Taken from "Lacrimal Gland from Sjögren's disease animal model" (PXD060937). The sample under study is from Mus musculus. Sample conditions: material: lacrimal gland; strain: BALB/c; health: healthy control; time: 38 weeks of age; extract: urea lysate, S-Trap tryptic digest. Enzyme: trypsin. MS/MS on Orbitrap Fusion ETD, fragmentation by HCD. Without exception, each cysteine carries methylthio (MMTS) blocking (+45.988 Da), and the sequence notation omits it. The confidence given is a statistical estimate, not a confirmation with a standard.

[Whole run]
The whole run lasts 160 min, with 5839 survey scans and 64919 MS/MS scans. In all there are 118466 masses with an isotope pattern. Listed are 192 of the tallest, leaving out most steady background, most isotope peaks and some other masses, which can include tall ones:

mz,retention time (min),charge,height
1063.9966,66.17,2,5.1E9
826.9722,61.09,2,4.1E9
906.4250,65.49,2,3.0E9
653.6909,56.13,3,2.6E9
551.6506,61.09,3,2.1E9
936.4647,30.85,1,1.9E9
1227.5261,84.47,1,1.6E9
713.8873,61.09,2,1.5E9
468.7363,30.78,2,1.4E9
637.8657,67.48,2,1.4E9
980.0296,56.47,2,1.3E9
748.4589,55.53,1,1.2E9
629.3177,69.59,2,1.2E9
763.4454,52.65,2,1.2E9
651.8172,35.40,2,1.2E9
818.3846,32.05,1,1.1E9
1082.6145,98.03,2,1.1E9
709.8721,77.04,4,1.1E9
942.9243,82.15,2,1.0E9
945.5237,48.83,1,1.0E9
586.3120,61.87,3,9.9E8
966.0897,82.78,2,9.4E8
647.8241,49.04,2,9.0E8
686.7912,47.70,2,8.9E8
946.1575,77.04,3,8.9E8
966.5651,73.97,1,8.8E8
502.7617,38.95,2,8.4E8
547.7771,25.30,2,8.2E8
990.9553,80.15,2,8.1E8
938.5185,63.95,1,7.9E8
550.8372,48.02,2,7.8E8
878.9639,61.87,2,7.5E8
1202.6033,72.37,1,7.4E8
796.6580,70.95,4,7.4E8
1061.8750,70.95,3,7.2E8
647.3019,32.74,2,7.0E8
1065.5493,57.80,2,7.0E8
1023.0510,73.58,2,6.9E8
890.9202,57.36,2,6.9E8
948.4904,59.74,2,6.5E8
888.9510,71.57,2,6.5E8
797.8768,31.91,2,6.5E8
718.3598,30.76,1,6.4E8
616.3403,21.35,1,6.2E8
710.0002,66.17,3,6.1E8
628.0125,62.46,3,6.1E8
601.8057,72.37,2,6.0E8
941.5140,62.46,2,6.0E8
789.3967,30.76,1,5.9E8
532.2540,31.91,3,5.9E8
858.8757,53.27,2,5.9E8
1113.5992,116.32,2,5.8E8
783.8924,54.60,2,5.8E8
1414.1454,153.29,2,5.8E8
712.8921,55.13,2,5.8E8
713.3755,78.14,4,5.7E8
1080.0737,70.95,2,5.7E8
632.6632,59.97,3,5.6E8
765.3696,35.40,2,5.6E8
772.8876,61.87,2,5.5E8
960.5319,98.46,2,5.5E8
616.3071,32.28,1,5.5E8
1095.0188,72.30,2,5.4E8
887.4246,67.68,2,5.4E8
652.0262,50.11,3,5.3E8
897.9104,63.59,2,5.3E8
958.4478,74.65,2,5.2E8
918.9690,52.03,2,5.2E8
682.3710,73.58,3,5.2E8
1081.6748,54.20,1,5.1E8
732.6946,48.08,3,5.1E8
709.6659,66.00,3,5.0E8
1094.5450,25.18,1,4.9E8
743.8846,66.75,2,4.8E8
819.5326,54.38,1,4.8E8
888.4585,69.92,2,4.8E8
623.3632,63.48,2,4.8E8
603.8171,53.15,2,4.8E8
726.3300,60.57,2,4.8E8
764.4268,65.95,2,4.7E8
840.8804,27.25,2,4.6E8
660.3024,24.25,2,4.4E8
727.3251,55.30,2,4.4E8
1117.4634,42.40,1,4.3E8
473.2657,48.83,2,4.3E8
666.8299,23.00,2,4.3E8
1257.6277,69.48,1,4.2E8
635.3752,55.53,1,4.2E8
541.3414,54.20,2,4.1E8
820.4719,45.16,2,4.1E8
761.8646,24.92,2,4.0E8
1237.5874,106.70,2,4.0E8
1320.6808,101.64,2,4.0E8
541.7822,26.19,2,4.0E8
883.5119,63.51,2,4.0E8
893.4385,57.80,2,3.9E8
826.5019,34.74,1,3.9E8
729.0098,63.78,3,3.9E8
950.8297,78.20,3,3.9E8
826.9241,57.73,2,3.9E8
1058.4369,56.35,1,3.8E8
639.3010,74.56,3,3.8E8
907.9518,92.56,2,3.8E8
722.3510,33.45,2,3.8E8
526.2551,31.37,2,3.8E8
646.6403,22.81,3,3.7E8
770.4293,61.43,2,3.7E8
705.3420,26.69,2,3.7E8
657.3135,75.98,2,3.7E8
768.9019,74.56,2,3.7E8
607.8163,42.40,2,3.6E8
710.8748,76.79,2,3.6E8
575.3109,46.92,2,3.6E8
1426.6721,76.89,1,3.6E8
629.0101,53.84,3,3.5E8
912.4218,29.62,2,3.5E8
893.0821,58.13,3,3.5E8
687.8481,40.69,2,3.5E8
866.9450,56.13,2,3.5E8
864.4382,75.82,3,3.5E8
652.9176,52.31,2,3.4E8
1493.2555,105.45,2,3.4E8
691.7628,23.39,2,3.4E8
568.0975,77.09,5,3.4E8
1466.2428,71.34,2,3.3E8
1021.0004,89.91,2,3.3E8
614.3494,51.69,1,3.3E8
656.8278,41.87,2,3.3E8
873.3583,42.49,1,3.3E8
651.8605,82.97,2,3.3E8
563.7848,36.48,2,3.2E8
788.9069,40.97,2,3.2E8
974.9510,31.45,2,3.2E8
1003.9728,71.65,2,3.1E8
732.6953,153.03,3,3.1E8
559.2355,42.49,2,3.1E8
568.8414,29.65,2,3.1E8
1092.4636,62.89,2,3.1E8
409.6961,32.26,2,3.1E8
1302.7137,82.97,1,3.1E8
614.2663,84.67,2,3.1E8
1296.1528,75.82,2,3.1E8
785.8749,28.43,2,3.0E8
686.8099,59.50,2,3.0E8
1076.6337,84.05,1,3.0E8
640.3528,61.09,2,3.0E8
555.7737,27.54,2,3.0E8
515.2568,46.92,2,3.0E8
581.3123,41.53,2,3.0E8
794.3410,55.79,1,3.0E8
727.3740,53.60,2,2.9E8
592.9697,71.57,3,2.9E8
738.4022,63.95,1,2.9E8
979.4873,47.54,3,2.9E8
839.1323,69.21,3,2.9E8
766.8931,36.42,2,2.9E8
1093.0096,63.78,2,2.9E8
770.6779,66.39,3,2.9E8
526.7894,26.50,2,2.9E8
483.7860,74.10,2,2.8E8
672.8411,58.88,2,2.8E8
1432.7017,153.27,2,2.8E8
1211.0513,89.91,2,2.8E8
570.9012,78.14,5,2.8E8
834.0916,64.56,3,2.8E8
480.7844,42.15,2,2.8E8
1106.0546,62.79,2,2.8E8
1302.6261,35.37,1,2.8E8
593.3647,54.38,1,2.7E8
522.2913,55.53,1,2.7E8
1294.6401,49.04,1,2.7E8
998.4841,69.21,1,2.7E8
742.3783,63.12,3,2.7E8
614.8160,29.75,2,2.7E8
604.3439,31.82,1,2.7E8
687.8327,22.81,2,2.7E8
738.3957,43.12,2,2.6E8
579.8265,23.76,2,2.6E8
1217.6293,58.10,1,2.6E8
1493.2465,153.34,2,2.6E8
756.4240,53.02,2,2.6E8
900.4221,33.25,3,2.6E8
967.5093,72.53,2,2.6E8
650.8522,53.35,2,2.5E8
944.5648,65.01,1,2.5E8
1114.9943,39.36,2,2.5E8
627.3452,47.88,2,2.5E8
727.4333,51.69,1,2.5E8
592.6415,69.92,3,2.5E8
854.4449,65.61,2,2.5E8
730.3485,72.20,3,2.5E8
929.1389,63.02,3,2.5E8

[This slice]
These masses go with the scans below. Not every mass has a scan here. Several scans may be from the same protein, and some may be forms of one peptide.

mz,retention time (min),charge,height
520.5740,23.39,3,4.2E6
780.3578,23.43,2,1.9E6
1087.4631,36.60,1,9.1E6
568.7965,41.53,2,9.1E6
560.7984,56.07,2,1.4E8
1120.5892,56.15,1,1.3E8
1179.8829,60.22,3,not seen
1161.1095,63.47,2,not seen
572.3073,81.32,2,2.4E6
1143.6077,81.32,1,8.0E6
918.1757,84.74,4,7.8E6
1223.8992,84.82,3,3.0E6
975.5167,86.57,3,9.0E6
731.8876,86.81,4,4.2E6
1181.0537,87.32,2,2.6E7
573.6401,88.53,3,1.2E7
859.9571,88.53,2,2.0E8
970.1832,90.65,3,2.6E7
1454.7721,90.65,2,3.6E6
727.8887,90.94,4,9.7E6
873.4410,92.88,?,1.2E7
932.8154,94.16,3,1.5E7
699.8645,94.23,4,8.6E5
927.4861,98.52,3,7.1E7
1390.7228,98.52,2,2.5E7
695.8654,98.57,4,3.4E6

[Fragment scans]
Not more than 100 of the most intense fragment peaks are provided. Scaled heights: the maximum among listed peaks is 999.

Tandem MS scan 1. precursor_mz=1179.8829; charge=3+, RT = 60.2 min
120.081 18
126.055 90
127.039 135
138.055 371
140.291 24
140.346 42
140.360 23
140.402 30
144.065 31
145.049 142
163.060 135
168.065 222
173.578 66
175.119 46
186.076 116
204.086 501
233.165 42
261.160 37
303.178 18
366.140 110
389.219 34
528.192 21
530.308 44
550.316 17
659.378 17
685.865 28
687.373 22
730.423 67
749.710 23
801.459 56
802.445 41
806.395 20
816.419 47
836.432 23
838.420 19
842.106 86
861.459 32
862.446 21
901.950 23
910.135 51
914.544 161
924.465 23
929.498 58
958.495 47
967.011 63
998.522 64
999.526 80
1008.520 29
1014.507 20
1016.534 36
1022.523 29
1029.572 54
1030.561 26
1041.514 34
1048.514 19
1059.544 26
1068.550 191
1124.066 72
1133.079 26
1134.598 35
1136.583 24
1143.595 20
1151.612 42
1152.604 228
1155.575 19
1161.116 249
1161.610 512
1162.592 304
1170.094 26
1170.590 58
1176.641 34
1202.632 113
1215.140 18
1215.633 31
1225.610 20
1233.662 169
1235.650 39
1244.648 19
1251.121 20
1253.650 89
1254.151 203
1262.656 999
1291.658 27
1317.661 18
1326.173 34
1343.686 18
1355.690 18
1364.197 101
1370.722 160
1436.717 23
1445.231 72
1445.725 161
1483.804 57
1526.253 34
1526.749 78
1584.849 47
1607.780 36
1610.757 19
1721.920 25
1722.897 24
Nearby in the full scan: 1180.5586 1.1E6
Leading candidate: LFQPN[+1216.4229]HTIHGFDLASINIQR, probability 0.90
Protein: Lactoperoxidase (Lpo, Q5SW46)
Peak identities:
y1: 175.119
y2: 303.178
y4: 530.308
y6: 730.423
y7: 801.459
y8: 914.544
y9: 1029.572
y10: 1176.641
y11: 1233.662
y12: 1370.722
y12^2: 685.865
y13: 1483.804
y14: 1584.849
y15: 1721.920
y15^2: 861.459
y17^2: 967.011
b2: 261.160
b3: 389.219
b7: 838.420
y17-17^2: 958.495
y18-17^2: 1022.523
a2: 233.165
HexNAc fragment oxonium: 138.055
HexNAc fragment oxonium: 144.065
HexNAc-2H2O oxonium: 168.065
HexNAc-H2O oxonium: 186.076
HexNAc oxonium: 204.086
HexHexNAc oxonium: 366.140
Hex2HexNAc oxonium: 528.192
Y1^3: 842.106
Y0^2: 1161.116
Y1^2: 1262.656
Y2^2: 1364.197
Y3^2: 1445.231
Y4^2: 1526.253
F immonium: 120.081
Y0^2 M+1: 1161.610
Y3^2 M+1: 1445.725
Y4^2 M+1: 1526.749

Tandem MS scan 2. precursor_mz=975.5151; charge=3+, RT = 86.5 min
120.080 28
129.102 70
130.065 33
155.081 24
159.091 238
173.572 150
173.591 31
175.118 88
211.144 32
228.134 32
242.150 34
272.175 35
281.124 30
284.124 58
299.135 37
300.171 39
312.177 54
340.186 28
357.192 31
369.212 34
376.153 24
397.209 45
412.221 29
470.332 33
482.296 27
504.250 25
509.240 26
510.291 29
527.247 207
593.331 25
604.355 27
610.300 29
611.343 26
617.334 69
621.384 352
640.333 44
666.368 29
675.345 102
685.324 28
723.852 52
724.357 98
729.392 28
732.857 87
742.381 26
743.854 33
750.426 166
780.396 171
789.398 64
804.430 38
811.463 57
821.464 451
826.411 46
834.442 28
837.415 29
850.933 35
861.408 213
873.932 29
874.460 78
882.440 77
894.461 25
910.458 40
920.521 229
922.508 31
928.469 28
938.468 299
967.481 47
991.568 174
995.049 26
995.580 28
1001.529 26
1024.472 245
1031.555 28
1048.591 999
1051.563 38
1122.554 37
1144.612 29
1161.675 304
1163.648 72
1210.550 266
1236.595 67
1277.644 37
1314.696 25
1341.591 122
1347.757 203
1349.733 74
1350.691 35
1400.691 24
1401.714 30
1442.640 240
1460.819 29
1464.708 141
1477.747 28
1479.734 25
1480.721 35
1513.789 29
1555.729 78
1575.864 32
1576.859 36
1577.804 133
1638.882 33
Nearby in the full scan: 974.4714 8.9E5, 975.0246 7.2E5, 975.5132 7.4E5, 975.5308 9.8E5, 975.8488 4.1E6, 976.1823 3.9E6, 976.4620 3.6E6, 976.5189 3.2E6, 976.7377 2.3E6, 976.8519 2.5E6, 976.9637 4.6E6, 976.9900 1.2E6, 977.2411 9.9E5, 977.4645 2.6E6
Leading candidate: KLM[+15.9949]DLYGTPSNIDIWLGAVAEPLVHR, probability 0.99
Protein: Lactoperoxidase (Lpo, Q5SW46)
Peak identities:
y1: 175.118
y2: 312.177
y5: 621.384
y6: 750.426
y7: 821.464
y9: 991.568
y10: 1048.591
y11: 1161.675
y12: 1347.757
y14: 1575.864
b4: 504.250
b5: 617.334
b6: 780.396
b7: 837.415
b8: 938.468
b10: 1122.554
b11: 1236.595
b12^2: 675.345
b13: 1464.708
b13^2: 732.857
b14: 1577.804
b14^2: 789.398
b15^2: 882.440
b17^2: 967.481
y5-17: 604.355
y7-17: 804.430
y10-17: 1031.555
b13-18^2: 723.852
b14-64: 1513.789
b15-17^2: 873.932
PL internal: 211.144
NI internal: 228.134
LGA internal: 242.150
IW-28 internal: 272.175
PSN-18 internal: 281.124
PSN internal: 299.135
IW internal: 300.171
EPL internal: 340.186
WLG internal: 357.192
LM[+15.9949]D internal: 376.153
PSNI internal: 412.221
PSNID internal: 527.247
PSNIDI internal: 640.333
W immonium: 159.091
y14 M+1: 1576.859
Further peaks fit a co-eluting peptide: GPELLTM[+15.9949]WFGESEANVR, charge 2, m/z 976.46; its peaks: b2 155.081, b3 284.124, b4 397.209, b5 510.291, b6 611.343, y8 861.408, y11 1341.591, y12 1442.640, y13 1555.729

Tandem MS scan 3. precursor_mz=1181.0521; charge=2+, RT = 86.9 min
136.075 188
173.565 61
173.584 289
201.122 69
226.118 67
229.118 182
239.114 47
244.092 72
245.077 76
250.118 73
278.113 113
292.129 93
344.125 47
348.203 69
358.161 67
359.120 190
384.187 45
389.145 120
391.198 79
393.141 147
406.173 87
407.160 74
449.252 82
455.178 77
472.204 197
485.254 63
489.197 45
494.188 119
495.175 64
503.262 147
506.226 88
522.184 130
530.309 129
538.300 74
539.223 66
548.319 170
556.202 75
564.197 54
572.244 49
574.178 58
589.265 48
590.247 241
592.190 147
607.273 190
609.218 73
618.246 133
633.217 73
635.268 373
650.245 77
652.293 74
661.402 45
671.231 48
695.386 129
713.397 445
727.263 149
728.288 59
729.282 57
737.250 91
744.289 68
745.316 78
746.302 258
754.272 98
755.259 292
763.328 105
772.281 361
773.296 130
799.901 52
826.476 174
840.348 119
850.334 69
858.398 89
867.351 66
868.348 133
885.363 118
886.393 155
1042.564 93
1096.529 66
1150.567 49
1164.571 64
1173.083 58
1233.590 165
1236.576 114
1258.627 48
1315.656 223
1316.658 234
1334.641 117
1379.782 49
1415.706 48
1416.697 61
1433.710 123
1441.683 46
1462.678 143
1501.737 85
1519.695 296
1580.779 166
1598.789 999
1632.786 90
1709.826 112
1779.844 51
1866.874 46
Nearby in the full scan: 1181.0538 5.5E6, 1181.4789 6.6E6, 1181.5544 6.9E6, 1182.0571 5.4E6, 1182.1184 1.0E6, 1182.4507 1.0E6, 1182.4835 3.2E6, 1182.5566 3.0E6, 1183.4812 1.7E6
Leading candidate: LDENYQPWGSESELPLHTVF, probability 0.99
Protein: Lactoperoxidase (Lpo, Q5SW46)
Peak identities:
y4: 503.262
y6: 713.397
y7: 826.476
y9: 1042.564
y11: 1258.627
y12: 1315.656
y13: 1501.737
y14: 1598.789
y14^2: 799.901
b2: 229.118
b3: 358.161
b4: 472.204
b5: 635.268
b6: 763.328
y4-18: 485.254
y6-18: 695.386
y14-18: 1580.779
y15-17: 1709.826
b4-17: 455.178
b5-17: 618.246
b6-18: 745.316
b6-17: 746.302
a2: 201.122
a5: 607.273
PLH internal: 348.203
DEN internal: 359.120
NYQ internal: 406.173
PLHT internal: 449.252
DENY internal: 522.184
PLHTV internal: 548.319
Y immonium: 136.075
y12 M+1: 1316.658

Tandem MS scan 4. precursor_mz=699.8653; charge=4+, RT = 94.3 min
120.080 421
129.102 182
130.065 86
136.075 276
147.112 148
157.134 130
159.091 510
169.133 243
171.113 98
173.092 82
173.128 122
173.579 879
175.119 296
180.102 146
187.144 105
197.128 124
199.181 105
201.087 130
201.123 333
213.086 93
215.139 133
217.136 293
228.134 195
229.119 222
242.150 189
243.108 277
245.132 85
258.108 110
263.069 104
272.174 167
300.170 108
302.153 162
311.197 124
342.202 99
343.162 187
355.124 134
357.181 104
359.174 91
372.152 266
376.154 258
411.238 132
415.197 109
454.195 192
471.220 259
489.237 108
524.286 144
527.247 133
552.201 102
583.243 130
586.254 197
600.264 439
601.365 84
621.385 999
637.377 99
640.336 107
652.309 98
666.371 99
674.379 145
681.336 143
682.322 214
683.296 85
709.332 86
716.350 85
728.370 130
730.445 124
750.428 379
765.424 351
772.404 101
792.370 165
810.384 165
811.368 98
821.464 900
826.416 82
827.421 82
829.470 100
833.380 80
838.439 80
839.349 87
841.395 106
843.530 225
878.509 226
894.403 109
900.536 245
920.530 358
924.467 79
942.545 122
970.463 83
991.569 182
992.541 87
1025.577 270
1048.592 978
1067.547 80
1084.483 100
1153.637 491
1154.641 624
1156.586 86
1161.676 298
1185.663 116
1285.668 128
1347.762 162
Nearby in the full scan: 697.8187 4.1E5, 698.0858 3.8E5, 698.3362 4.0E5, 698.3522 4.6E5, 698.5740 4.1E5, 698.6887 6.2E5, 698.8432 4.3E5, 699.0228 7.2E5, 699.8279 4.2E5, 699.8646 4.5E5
Compared with scan 2, the neutral mass is about 128.09 Da lighter. The peaks in common include that scan's y1, y5, y6, y7, y9, y10, y11 and y12. Moved by the same mass: scan 2's b4 to 376.154 (b3 here), b5 to 489.237 (b4 here), b6 to 652.309 (b5 here), b7 to 709.332 (b6 here), b8 to 810.384 (b7 here).
Leading candidate: LM[+15.9949]DLYGTPSNIDIWLGAVAEPLVHR, probability 0.98
Protein: Lactoperoxidase (Lpo, Q5SW46)
Peak identities:
y1: 175.119
y3: 411.238
y5: 621.385
y5^2: 311.197
y6: 750.428
y7: 821.464
y8: 920.530
y9: 991.569
y10: 1048.592
y11: 1161.676
y12: 1347.762
y12^2: 674.379
b3: 376.154
b4: 489.237
b5: 652.309
b6: 709.332
b7: 810.384
b2-64: 197.128
b4-18: 471.220
b7-18: 792.370
GAV internal: 228.134
LGA internal: 242.150
IDI internal: 342.202
NID internal: 343.162
DIW internal: 415.197
PSNID internal: 527.247
Y immonium: 136.075
W immonium: 159.091

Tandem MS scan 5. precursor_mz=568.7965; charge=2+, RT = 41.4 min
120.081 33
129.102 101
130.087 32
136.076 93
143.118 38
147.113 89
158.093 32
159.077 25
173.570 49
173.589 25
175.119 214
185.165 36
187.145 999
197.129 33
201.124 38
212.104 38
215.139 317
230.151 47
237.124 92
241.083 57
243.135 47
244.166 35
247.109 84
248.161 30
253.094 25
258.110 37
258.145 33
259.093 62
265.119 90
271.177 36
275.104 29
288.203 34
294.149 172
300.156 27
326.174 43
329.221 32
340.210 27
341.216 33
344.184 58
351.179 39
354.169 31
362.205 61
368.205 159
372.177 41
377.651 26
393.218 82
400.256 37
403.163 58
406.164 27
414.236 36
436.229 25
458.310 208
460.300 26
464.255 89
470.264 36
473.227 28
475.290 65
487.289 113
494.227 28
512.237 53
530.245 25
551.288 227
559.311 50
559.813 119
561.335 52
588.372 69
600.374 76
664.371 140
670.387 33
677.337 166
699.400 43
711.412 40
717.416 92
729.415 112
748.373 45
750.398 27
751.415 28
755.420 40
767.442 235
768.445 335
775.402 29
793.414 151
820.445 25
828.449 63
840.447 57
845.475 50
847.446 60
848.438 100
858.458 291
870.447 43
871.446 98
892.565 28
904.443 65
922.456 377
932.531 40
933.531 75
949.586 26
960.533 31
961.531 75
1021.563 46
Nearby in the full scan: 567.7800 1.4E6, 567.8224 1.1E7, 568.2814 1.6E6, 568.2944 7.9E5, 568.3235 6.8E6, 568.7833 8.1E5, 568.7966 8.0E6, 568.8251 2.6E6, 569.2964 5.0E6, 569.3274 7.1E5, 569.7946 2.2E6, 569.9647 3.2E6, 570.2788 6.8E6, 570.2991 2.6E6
Leading candidate: TLEELSAVM[+15.9949]K, probability 0.99
Protein: Lactoperoxidase (Lpo, Q5SW46)
Peak identities:
y1: 147.113
y2: 294.149
y3: 393.218
y4: 464.255
y5: 551.288
y6: 664.371
y7: 793.414
y8: 922.456
b2: 215.139
b3: 344.184
b4: 473.227
y1-18: 129.102
y1-17: 130.087
y2-64: 230.151
y3-64: 329.221
y4-64: 400.256
y5-64: 487.289
y6-64: 600.374
y7-64: 729.415
y7-18: 775.402
y8-64: 858.458
y8-18: 904.443
b2-18: 197.129
b3-18: 326.174
a2: 187.145
SAV internal: 258.145
LEE-18 internal: 354.169
LEE internal: 372.177

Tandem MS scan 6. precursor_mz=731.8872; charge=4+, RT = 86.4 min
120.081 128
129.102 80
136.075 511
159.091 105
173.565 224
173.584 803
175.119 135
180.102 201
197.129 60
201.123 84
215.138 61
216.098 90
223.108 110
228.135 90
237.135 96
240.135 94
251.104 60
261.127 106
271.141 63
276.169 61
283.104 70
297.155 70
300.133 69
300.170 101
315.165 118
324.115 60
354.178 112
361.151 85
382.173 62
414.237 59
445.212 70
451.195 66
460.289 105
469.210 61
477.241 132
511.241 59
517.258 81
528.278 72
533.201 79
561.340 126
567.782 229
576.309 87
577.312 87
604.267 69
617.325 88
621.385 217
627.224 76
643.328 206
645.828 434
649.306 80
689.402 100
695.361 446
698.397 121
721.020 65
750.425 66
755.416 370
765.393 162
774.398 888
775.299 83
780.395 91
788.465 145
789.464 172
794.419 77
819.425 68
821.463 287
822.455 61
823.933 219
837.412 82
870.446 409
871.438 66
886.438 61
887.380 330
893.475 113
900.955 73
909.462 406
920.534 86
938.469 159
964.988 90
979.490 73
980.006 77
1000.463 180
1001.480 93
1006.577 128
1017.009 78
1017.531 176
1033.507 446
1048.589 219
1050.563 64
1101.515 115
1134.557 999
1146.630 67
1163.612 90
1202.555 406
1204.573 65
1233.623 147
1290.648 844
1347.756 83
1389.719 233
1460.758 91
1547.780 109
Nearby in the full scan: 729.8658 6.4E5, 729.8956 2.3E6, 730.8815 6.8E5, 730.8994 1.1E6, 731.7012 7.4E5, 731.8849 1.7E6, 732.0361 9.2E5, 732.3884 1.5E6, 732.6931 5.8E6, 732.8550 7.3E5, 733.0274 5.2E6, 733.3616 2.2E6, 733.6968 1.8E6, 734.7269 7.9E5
Same neutral mass as scan 2, in a different charge state and at about the same time. The peaks in common include scan 2's b7, b8, y1, y5, y6, y7, y10 and y12.
Leading candidate: KLM[+15.9949]DLYGTPSNIDIWLGAVAEPLVHR, probability 0.90
Protein: Lactoperoxidase (Lpo, Q5SW46)
Peak identities:
y1: 175.119
y5: 621.385
y6: 750.425
y7: 821.463
y8: 920.534
y10: 1048.589
y12: 1347.756
b5: 617.325
b6: 780.395
b7: 837.412
b8: 938.469
y16-17^2: 893.475
y25-18^2: 1389.719
Y immonium: 136.075
W immonium: 159.091

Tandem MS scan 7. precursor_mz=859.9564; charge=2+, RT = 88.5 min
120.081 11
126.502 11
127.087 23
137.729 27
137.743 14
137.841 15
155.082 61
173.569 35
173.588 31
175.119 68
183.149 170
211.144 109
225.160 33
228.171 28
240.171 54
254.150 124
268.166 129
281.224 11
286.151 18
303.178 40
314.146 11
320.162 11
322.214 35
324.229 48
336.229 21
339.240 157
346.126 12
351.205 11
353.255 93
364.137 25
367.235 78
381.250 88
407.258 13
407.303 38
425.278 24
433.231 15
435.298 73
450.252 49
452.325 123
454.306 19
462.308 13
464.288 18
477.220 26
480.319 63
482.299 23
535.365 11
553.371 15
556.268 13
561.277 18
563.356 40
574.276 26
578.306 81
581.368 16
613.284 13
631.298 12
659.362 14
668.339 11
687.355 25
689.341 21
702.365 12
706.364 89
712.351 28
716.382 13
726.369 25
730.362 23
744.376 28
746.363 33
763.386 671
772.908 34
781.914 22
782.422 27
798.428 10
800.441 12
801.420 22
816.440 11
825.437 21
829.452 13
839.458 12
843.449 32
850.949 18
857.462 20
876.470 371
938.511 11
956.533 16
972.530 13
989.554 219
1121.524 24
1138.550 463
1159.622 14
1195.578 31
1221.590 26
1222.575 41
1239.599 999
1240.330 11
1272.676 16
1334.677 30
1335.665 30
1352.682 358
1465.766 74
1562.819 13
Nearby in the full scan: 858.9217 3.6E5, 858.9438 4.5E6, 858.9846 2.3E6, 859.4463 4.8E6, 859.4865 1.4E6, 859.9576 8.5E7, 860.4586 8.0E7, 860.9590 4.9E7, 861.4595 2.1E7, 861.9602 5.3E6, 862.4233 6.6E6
Leading candidate: VGPLLTCLLGQQFQR, probability 0.99
Protein: Lactoperoxidase (Lpo, Q5SW46)
Peak identities:
y1: 175.119
y2: 303.178
y4: 578.306
y5: 706.364
y6: 763.386
y7: 876.470
y8: 989.554
y9: 1138.550
y10: 1239.599
y11: 1352.682
y12: 1465.766
y13: 1562.819
y13^2: 781.914
b3: 254.150
b4: 367.235
b5: 480.319
b6: 581.368
b7: 730.362
b8: 843.449
b9: 956.533
y2-17: 286.151
y4-17: 561.277
y5-17: 689.341
y6-17: 746.363
y8-17: 972.530
y9-17: 1121.524
y10-18: 1221.590
y10-17: 1222.575
y11-18: 1334.677
y11-17: 1335.665
y13-18^2: 772.908
y14-18^2: 801.420
b5-18: 462.308
b6-18: 563.356
b7-18: 712.351
b8-18: 825.437
a4: 339.240
a5: 452.325
a6: 553.371
a7: 702.365
precursor-18^2: 850.949
GP-28 internal: 127.087
GP internal: 155.082
PL-28 internal: 183.149
PL internal: 211.144
GPL internal: 268.166
GQQ internal: 314.146
PLL internal: 324.229
LTC-18 internal: 346.126
LTC internal: 364.137
GPLL internal: 381.250
PLLT internal: 425.278
LLTC internal: 477.220
PLLTC internal: 574.276
PLLTCL internal: 687.355
F immonium: 120.081
y13^2 M+1: 782.422

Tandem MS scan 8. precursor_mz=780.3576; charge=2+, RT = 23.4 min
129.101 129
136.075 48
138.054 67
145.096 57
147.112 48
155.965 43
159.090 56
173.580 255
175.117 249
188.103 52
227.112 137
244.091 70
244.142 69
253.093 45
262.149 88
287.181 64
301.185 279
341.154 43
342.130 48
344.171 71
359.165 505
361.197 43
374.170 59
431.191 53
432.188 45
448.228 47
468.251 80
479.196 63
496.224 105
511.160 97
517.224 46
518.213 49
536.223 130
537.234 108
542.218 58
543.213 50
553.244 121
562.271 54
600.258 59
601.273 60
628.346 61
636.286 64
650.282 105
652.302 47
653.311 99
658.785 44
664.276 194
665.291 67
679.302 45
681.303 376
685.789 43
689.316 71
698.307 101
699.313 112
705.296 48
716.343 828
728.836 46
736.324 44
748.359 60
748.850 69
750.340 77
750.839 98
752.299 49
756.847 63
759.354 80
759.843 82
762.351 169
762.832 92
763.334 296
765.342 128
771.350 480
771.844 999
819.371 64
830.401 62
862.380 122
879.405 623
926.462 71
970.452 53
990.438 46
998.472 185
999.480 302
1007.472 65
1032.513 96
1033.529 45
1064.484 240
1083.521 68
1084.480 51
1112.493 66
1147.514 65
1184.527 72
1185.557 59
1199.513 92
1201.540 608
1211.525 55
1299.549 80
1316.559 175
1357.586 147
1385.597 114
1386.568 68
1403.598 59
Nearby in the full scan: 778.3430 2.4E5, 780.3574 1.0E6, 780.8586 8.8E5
Leading candidate: SRDHGQPGYNSWR, probability 0.99
Protein: Lactoperoxidase (Lpo, Q5SW46)
Peak identities:
y1: 175.117
y2: 361.197
y3: 448.228
y4: 562.271
y7: 879.405
y8: 1007.472
y9: 1064.484
y10: 1201.540
y10^2: 601.273
y11: 1316.559
y11^2: 658.785
b2: 244.142
b3: 359.165
b4: 496.224
b5: 553.244
b6: 681.303
b6^2: 341.154
b10: 1112.493
b11: 1199.513
b11^2: 600.258
b12: 1385.597
y2-17: 344.171
y7-17: 862.380
y8-17: 990.438
y10-17: 1184.527
y11-17: 1299.549
y11-17^2: 650.282
b2-17: 227.112
b4-17: 479.196
b5-17: 536.223
b6-17: 664.276
a6: 653.311
a10: 1084.480
a12: 1357.586
precursor-18^2: 771.350
precursor-17^2: 771.844
DH internal: 253.093
PGYN internal: 432.188
PGYNSW internal: 705.296
Y immonium: 136.075
W immonium: 159.090

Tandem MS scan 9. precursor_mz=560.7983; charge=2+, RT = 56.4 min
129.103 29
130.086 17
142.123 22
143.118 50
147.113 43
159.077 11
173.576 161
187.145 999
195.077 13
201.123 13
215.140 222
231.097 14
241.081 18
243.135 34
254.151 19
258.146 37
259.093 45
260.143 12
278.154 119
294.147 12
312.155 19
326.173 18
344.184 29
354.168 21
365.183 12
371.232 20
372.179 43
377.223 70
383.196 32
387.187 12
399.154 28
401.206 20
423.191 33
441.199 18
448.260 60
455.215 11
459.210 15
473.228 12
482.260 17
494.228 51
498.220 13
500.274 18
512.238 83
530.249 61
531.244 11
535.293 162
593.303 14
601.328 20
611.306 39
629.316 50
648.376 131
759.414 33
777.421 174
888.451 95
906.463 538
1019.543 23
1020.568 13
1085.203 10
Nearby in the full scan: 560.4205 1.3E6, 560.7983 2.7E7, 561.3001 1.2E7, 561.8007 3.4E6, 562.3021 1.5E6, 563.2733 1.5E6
Compared with scan 5, the neutral mass is about 16.00 Da lighter. The peaks in common include that scan's b2, b3, b4 and y1. Shifted by that mass: scan 5's y2 to 278.154, y3 to 377.223, y4 to 448.260, y5 to 535.293, y6 to 648.376.
Leading candidate: TLEELSAVMK, probability 0.99
Protein: Lactoperoxidase (Lpo, Q5SW46)
Peak identities:
y1: 147.113
y2: 278.154
y3: 377.223
y4: 448.260
y5: 535.293
y6: 648.376
y7: 777.421
y8: 906.463
y9: 1019.543
b2: 215.140
b3: 344.184
b4: 473.228
y1-18: 129.103
y1-17: 130.086
y2-18: 260.143
y7-18: 759.414
y8-18: 888.451
b3-18: 326.173
b4-18: 455.215
a2: 187.145
SA internal: 159.077
LS internal: 201.123
EE-28 internal: 231.097
EE-18 internal: 241.081
LE internal: 243.135
SAV internal: 258.146
EE internal: 259.093
LEE-18 internal: 354.168
LSAV internal: 371.232
LEE internal: 372.179
ELSA internal: 401.206
EELS internal: 459.210

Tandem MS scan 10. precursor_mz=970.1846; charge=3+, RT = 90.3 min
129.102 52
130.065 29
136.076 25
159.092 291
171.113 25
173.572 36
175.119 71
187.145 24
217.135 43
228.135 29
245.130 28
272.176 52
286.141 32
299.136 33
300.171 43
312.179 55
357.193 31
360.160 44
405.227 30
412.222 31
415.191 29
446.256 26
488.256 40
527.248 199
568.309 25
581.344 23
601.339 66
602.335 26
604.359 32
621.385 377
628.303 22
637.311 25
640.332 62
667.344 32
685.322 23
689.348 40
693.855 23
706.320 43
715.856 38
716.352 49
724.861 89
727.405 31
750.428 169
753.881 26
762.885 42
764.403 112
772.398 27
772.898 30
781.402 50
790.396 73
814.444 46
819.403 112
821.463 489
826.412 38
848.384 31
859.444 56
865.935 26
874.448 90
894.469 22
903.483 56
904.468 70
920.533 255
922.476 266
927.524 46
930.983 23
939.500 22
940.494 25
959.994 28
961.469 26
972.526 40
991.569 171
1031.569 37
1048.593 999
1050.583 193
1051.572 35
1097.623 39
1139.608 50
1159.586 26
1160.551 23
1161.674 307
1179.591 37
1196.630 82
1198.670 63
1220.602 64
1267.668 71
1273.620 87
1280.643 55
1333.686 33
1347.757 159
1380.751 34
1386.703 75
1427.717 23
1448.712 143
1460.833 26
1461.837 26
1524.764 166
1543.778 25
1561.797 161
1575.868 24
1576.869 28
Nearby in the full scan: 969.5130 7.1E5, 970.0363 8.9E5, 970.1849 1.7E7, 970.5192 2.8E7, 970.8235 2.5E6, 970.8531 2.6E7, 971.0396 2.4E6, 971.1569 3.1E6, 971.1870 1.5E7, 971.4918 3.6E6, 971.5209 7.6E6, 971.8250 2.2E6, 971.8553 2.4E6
Compared with scan 6, this peptide measures about 15.99 Da lighter. The peaks in common include scan 6's y1, y5, y6, y7, y8, y10 and y12. Moved by the same mass: scan 6's b5 to 601.339, b6 to 764.403, b8 to 922.476.
Leading candidate: KLMDLYGTPSNIDIWLGAVAEPLVHR, probability 0.99
Protein: Lactoperoxidase (Lpo, Q5SW46)
Peak identities:
y1: 175.119
y2: 312.179
y5: 621.385
y6: 750.428
y7: 821.463
y8: 920.533
y9: 991.569
y10: 1048.593
y11: 1161.674
y11^2: 581.344
y12: 1347.757
y13: 1460.833
y14: 1575.868
b4: 488.256
b5: 601.339
b6: 764.403
b8: 922.476
b11: 1220.602
b12: 1333.686
b12^2: 667.344
b13: 1448.712
b13^2: 724.861
b14: 1561.797
b14^2: 781.402
b15^2: 874.448
b16^2: 930.983
y5-17: 604.359
y10-17: 1031.569
b8-18: 904.468
b13-18^2: 715.856
b13-17^2: 716.352
b14-18: 1543.778
b14-18^2: 772.398
b15-17^2: 865.935
LG internal: 171.113
NI internal: 228.135
LM internal: 245.130
IW-28 internal: 272.176
PSN internal: 299.136
IW internal: 300.171
WLG internal: 357.193
LMD internal: 360.160
PSNI internal: 412.222
PSNID internal: 527.248
PSNIDI internal: 640.332
Y immonium: 136.076
W immonium: 159.092
b14-18^2 M+1: 772.898
y13 M+1: 1461.837
y14 M+1: 1576.869
Further peaks fit a co-eluting peptide: DGIEPGHIPGSVNIPFTEFLTNEGLEK, charge 3, m/z 970.82; its peaks: b3 286.141, y6 689.348, b7 706.320, y7 790.396, b8 819.403, y8 903.483, y10 1179.591, b13 1273.620, y11 1280.643, b14 1386.703, y12 1427.717, y13 1524.764

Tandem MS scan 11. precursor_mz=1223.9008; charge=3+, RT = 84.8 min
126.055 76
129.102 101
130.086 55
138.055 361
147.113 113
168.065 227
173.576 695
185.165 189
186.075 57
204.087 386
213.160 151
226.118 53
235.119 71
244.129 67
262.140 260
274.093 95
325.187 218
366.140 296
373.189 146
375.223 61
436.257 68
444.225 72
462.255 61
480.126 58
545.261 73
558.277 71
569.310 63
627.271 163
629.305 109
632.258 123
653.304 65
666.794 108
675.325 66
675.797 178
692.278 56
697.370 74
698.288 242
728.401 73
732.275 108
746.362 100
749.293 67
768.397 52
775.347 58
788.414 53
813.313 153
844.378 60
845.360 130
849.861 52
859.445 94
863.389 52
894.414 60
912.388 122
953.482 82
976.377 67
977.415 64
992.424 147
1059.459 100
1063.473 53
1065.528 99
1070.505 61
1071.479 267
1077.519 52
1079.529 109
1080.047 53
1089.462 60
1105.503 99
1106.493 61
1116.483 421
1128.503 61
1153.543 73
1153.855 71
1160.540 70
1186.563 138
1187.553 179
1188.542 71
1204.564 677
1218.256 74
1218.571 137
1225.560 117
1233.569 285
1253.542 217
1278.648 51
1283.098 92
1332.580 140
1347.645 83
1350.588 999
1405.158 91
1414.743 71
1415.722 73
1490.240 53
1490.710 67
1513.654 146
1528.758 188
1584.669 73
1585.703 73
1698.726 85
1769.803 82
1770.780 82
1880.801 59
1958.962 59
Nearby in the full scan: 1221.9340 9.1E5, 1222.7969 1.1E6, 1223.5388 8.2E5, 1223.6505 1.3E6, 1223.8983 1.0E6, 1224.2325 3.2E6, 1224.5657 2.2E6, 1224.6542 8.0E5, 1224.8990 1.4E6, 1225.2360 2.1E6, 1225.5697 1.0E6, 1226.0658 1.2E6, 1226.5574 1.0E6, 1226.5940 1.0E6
Leading candidate: LVCDNTGIDKVPLNPFQANAYPHGFVDCSSIDK, probability 0.99
Protein: Lactoperoxidase (Lpo, Q5SW46)
Peak identities:
y1: 147.113
y2: 262.140
y3: 375.223
y4: 462.255
y6: 698.288
y7: 813.313
y8: 912.388
y9: 1059.459
y10: 1116.483
y11: 1253.542
y11^2: 627.271
y12: 1350.588
y12^2: 675.797
y13: 1513.654
y14: 1584.669
y15: 1698.726
y15^2: 849.861
y19^2: 1071.479
y20^2: 1128.503
y22^2: 1233.569
y23^2: 1283.098
b2: 213.160
b6: 692.278
b7: 749.293
b9: 977.415
b10: 1105.503
b11: 1204.564
b14: 1528.758
b21^2: 1160.540
y1-18: 129.102
y1-17: 130.086
y2-18: 244.129
y12-18: 1332.580
y12-18^2: 666.794
y17-17: 1880.801
y32-18^2: 1769.803
b7-17: 732.275
b8-18: 844.378
b8-17: 845.360
b11-18: 1186.563
b11-17: 1187.553
b20-17^2: 1070.505
a2: 185.165
PH internal: 235.119
PLN internal: 325.187
PFQ internal: 373.189
PFQA internal: 444.225
CDNT internal: 480.126
PLNPF internal: 569.310
PFQANA internal: 629.305
PHGFVD internal: 653.304
PLNPFQ internal: 697.370

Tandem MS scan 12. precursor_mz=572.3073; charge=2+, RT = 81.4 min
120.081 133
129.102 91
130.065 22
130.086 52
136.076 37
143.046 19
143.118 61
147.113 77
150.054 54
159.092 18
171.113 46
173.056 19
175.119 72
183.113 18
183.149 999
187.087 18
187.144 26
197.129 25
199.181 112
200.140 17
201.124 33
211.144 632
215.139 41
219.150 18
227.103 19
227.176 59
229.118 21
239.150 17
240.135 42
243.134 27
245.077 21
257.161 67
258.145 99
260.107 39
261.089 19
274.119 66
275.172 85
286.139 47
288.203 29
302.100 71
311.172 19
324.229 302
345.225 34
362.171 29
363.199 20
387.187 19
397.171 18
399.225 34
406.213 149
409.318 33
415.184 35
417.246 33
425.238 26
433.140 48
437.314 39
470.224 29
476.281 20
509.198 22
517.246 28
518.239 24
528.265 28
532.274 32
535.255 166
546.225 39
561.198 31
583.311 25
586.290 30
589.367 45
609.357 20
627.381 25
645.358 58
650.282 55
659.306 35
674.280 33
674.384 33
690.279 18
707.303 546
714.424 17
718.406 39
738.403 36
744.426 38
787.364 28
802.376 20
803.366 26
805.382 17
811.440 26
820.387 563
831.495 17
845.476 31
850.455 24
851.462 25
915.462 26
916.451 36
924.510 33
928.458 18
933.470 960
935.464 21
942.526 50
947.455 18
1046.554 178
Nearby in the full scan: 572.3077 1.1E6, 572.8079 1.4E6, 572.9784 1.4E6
Leading candidate: PILLGDEMQK, probability 0.99
Protein: Lactoperoxidase (Lpo, Q5SW46)
Peak identities:
y1: 147.113
y2: 275.172
y3: 406.213
y4: 535.255
y5: 650.282
y6: 707.303
y7: 820.387
y8: 933.470
y9: 1046.554
b2: 211.144
b3: 324.229
b4: 437.314
b6: 609.357
b7: 738.403
y1-18: 129.102
y1-17: 130.086
y2-18: 257.161
y2-17: 258.145
y4-18: 517.246
y6-17: 690.279
y7-18: 802.376
y7-17: 803.366
y8-18: 915.462
y8-17: 916.451
a2: 183.149
a4: 409.318
LG-28 internal: 143.118
LG internal: 171.113
GD internal: 173.056
IL-28 internal: 199.181
IL internal: 227.176
DE internal: 245.077
MQ internal: 260.107
EM internal: 261.089
LGD internal: 286.139
GDE internal: 302.100
LLGD internal: 399.225
LGDE internal: 415.184
GDEM internal: 433.140

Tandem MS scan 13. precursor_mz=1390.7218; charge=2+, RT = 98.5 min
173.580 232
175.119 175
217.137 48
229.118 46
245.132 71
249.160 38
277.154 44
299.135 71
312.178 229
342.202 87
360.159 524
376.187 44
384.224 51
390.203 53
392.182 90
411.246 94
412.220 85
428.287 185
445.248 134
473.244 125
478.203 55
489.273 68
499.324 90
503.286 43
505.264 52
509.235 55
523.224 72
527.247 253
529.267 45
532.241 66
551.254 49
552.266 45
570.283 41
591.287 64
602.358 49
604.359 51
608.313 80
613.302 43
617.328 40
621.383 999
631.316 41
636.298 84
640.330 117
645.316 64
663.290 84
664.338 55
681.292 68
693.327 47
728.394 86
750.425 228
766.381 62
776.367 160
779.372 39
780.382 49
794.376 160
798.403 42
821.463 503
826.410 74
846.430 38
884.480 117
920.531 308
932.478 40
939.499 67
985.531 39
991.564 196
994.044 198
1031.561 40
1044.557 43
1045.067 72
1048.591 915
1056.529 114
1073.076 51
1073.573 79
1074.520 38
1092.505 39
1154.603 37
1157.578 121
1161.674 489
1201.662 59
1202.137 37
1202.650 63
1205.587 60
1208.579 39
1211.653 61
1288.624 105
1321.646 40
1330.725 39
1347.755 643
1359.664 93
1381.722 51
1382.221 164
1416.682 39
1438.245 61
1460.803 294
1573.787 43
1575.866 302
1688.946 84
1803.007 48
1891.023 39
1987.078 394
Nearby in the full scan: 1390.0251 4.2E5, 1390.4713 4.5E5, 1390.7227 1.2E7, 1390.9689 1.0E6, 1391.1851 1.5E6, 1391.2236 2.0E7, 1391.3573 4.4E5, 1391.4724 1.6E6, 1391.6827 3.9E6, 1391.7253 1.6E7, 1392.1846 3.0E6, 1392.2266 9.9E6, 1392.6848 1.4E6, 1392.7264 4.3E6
Against scan 4, this peptide measures about 16.00 Da lighter. Recurring here: that scan's y5, y6, y7, y8, y9, y10, y11 and y12. Moved by the same mass: scan 4's b3 to 360.159, b4 to 473.244, b6 to 693.327, b7 to 794.376.
Leading candidate: LMDLYGTPSNIDIWLGAVAEPLVHR, probability 0.99
Protein: Lactoperoxidase (Lpo, Q5SW46)
Peak identities:
y1: 175.119
y2: 312.178
y3: 411.246
y5: 621.383
y6: 750.425
y7: 821.463
y8: 920.531
y9: 991.564
y10: 1048.591
y11: 1161.674
y12: 1347.755
y14: 1575.866
y15: 1688.946
y16: 1803.007
y18: 1987.078
y18^2: 994.044
y19^2: 1044.557
y20^2: 1073.076
y21^2: 1154.603
b2: 245.132
b3: 360.159
b4: 473.244
b6: 693.327
b7: 794.376
b10: 1092.505
b11: 1205.587
y5-17: 604.359
y10-17: 1031.561
y12-17: 1330.725
y18-17^2: 985.531
y22-18^2: 1202.137
b7-18: 776.367
b13-17: 1416.682
a2: 217.137
a4: 445.248
a7: 766.381
precursor-18^2: 1381.722
precursor-17^2: 1382.221
DL internal: 229.118
LY-28 internal: 249.160
LY internal: 277.154
PSN internal: 299.135
DLY internal: 392.182
PSNI internal: 412.220
MDLY internal: 523.224
PSNID internal: 527.247
PSNIDI internal: 640.330
y19^2 M+1: 1045.067
y20^2 M+1: 1073.573
Further peaks fit a co-eluting peptide: IVEFLQSFDEITAMTGDGVNDAPALK, charge 2, m/z 1391.18; its peaks: b3 342.202, y4 428.287, b4 489.273, y5 499.324, b5 602.358, y7 728.394, y9 884.480, y11 1056.529, y12 1157.578, b10 1208.579, y13 1288.624, y14 1359.664, y16 1573.787

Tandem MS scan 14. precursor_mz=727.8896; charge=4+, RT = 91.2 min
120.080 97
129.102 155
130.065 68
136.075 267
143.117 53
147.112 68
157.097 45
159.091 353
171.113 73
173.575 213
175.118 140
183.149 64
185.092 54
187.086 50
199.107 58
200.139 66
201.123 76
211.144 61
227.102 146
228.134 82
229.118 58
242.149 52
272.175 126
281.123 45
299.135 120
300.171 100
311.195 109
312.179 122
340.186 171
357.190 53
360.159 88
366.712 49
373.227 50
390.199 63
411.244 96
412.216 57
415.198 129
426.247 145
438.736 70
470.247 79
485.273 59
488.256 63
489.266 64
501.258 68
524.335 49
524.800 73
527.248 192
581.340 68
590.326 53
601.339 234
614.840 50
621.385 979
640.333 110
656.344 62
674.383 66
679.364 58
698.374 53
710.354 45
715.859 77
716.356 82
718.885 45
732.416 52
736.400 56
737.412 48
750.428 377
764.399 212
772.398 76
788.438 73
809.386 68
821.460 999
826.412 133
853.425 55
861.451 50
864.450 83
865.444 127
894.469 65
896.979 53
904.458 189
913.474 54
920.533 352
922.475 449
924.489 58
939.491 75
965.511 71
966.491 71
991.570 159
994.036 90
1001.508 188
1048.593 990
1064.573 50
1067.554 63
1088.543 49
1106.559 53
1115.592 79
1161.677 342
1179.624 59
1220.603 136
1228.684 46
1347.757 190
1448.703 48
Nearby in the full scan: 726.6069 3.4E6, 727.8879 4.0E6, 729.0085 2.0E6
Same neutral mass as scan 10, in a different charge state. Recurring here: scan 10's y6, y7, y8, y9, y10, y11, y11^2 and y12.
Leading candidate: KLMDLYGTPSNIDIWLGAVAEPLVHR, probability 0.99
Protein: Lactoperoxidase (Lpo, Q5SW46)
Peak identities:
y1: 175.118
y2: 312.179
y3: 411.244
y4: 524.335
y5: 621.385
y5^2: 311.195
y6: 750.428
y7: 821.460
y8: 920.533
y9: 991.570
y10: 1048.593
y10^2: 524.800
y11: 1161.677
y11^2: 581.340
y12: 1347.757
y12^2: 674.383
y14^2: 788.438
y18^2: 994.036
b3: 373.227
b4: 488.256
b5: 601.339
b6: 764.399
b8: 922.475
b10: 1106.559
b11: 1220.603
b13: 1448.703
y6-18: 732.416
y6-18^2: 366.712
y20-17^2: 1064.573
b4-18: 470.247
b8-18: 904.458
b9-18: 1001.508
b9-18^2: 501.258
b10-18: 1088.543
b13-18^2: 715.859
b14-18^2: 772.398
b15-18^2: 865.444
LG-28 internal: 143.117
PS-28 internal: 157.097
LG internal: 171.113
PL-28 internal: 183.149
PS internal: 185.092
TP internal: 199.107
NI-28 internal: 200.139
DL-28 internal: 201.123
PL internal: 211.144
EP internal: 227.102
NI internal: 228.134
DL internal: 229.118
LGA internal: 242.149
IW-28 internal: 272.175
PSN-18 internal: 281.123
PSN internal: 299.135
IW internal: 300.171
EPL internal: 340.186
WLG internal: 357.190
LMD internal: 360.159
DIW internal: 415.198
PSNID internal: 527.248
PSNIDI internal: 640.333
Y immonium: 136.075
W immonium: 159.091
b13-18^2 M+1: 716.356

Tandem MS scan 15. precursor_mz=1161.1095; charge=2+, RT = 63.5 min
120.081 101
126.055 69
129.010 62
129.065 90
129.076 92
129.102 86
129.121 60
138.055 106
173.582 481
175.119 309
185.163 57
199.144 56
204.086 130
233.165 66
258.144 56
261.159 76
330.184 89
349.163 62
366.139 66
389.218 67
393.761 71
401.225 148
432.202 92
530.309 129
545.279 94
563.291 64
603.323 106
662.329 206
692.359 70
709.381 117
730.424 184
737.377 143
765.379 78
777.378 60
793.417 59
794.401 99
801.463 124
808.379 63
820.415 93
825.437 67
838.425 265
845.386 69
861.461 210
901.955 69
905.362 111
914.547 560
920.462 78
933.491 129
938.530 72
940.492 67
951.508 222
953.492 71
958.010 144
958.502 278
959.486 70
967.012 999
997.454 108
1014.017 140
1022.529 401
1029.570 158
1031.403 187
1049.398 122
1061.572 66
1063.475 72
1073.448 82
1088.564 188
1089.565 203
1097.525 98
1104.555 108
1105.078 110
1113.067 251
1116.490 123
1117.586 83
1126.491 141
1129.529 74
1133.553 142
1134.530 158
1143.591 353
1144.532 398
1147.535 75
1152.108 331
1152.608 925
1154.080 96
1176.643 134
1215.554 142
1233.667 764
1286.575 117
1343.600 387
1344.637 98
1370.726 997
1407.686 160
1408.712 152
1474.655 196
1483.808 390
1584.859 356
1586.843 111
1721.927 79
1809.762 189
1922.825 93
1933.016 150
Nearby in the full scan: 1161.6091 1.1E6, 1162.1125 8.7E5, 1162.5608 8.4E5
Leading candidate: LFQPNHTIHGFDLASINIQR, probability 0.99
Protein: Lactoperoxidase (Lpo, Q5SW46)
Peak identities:
y1: 175.119
y4: 530.309
y6: 730.424
y7: 801.463
y8: 914.547
y9: 1029.570
y10: 1176.643
y11: 1233.667
y12: 1370.726
y13: 1483.808
y14: 1584.859
y15: 1721.927
y15^2: 861.461
y17: 1933.016
y17^2: 967.012
b2: 261.159
b3: 389.218
b6: 737.377
b7: 838.425
b8: 951.508
b9: 1088.564
b12: 1407.686
b17^2: 953.492
y17-18^2: 958.010
y17-17^2: 958.502
y18-17^2: 1022.529
b7-18: 820.415
b8-18: 933.491
a2: 233.165
a6: 709.381
precursor-18^2: 1152.108
precursor-17^2: 1152.608
PNH internal: 349.163
F immonium: 120.081
b9 M+1: 1089.565

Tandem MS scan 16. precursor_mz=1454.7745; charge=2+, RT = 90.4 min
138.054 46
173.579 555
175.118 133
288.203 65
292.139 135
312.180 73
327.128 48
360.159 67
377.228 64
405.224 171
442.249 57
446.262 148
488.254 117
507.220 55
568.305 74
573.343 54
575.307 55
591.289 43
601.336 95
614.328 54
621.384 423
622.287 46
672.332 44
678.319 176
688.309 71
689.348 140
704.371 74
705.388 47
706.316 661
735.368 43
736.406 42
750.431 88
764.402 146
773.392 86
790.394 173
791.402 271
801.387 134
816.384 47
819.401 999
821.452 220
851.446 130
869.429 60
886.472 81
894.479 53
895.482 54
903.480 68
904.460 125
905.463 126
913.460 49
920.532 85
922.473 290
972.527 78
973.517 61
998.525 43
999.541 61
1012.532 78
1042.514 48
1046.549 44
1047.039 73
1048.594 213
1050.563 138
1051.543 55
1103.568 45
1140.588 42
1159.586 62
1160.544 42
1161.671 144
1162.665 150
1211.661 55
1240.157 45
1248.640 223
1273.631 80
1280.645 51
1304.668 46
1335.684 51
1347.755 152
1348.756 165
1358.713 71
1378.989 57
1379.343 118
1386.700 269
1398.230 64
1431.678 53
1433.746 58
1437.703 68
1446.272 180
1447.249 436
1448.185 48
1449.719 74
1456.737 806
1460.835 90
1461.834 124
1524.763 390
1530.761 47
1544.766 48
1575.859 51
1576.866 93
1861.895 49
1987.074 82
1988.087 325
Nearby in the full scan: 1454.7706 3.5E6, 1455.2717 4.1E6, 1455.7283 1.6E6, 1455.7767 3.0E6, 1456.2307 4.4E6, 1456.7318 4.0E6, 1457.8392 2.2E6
The same neutral mass as scan 10, in a different charge state and at about the same time. Shared peaks include that scan's y6, y7, y8, y10, y11, y12, y13 and y14.
Leading candidate: KLMDLYGTPSNIDIWLGAVAEPLVHR, probability 0.98
Protein: Lactoperoxidase (Lpo, Q5SW46)
Peak identities:
y1: 175.118
y2: 312.180
y5: 621.384
y6: 750.431
y7: 821.452
y8: 920.532
y10: 1048.594
y11: 1161.671
y12: 1347.755
y13: 1460.835
y14: 1575.859
y18: 1987.074
b4: 488.254
b5: 601.336
b6: 764.402
b8: 922.473
b8-18: 904.460
b13-17: 1431.678
b14-17: 1544.766
b25-18^2: 1358.713
a5: 573.343
a6: 736.406
a8: 894.479
precursor-17^2: 1446.272
LMD internal: 360.159
a8 M+1: 895.482
b8-18 M+1: 905.463
y11 M+1: 1162.665
y12 M+1: 1348.756
y13 M+1: 1461.834
y14 M+1: 1576.866
Further peaks fit a co-eluting peptide: DGIEPGHIPGSVNIPFTEFLTNEGLEK, charge 2, m/z 1455.73; its peaks: y4 446.262, y5 575.307, y6 689.348, b7 706.316, y7 790.394, b8 819.401, y8 903.480, y11 1280.645, b14 1386.700, y13 1524.763

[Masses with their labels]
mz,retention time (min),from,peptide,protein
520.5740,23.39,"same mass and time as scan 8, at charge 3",SRDHGQPGYNSWR,Lpo
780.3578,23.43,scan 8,SRDHGQPGYNSWR,Lpo
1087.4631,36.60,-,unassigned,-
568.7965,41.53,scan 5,TLEELSAVM[+15.9949]K,Lpo
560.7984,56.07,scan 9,TLEELSAVMK,Lpo
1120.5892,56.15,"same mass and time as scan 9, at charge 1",TLEELSAVMK,Lpo
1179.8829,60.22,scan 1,LFQPN[+1216.4229]HTIHGFDLASINIQR,Lpo
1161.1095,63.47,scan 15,LFQPNHTIHGFDLASINIQR,Lpo
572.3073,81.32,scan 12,PILLGDEMQK,Lpo
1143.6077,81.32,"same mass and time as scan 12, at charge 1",PILLGDEMQK,Lpo
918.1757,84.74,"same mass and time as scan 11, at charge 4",LVCDNTGIDKVPLNPFQANAYPHGFVDCSSIDK,Lpo
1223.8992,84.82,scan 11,LVCDNTGIDKVPLNPFQANAYPHGFVDCSSIDK,Lpo
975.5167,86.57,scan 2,KLM[+15.9949]DLYGTPSNIDIWLGAVAEPLVHR,Lpo
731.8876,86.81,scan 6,KLM[+15.9949]DLYGTPSNIDIWLGAVAEPLVHR,Lpo
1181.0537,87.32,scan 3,LDENYQPWGSESELPLHTVF,Lpo
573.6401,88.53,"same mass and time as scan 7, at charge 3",VGPLLTCLLGQQFQR,Lpo
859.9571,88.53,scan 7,VGPLLTCLLGQQFQR,Lpo
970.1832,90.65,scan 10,KLMDLYGTPSNIDIWLGAVAEPLVHR,Lpo
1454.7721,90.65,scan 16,KLMDLYGTPSNIDIWLGAVAEPLVHR,Lpo
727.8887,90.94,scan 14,KLMDLYGTPSNIDIWLGAVAEPLVHR,Lpo
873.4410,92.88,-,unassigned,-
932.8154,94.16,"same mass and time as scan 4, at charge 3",LM[+15.9949]DLYGTPSNIDIWLGAVAEPLVHR,Lpo
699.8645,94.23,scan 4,LM[+15.9949]DLYGTPSNIDIWLGAVAEPLVHR,Lpo
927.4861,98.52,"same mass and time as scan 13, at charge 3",LMDLYGTPSNIDIWLGAVAEPLVHR,Lpo
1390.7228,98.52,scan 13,LMDLYGTPSNIDIWLGAVAEPLVHR,Lpo
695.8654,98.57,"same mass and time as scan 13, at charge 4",LMDLYGTPSNIDIWLGAVAEPLVHR,Lpo

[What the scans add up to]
- Scans 1, 2, 3, 4, 5, 6, 7, 8, 9, 10, 11, 12, 13, 14, 15 and 16: 9 peptides of Lactoperoxidase (Lpo, Q5SW46). These scans cover residues 429-438, 476-495, 536-568, 578-587, 594-619, 622-636 and 667-699 of its 710 residues.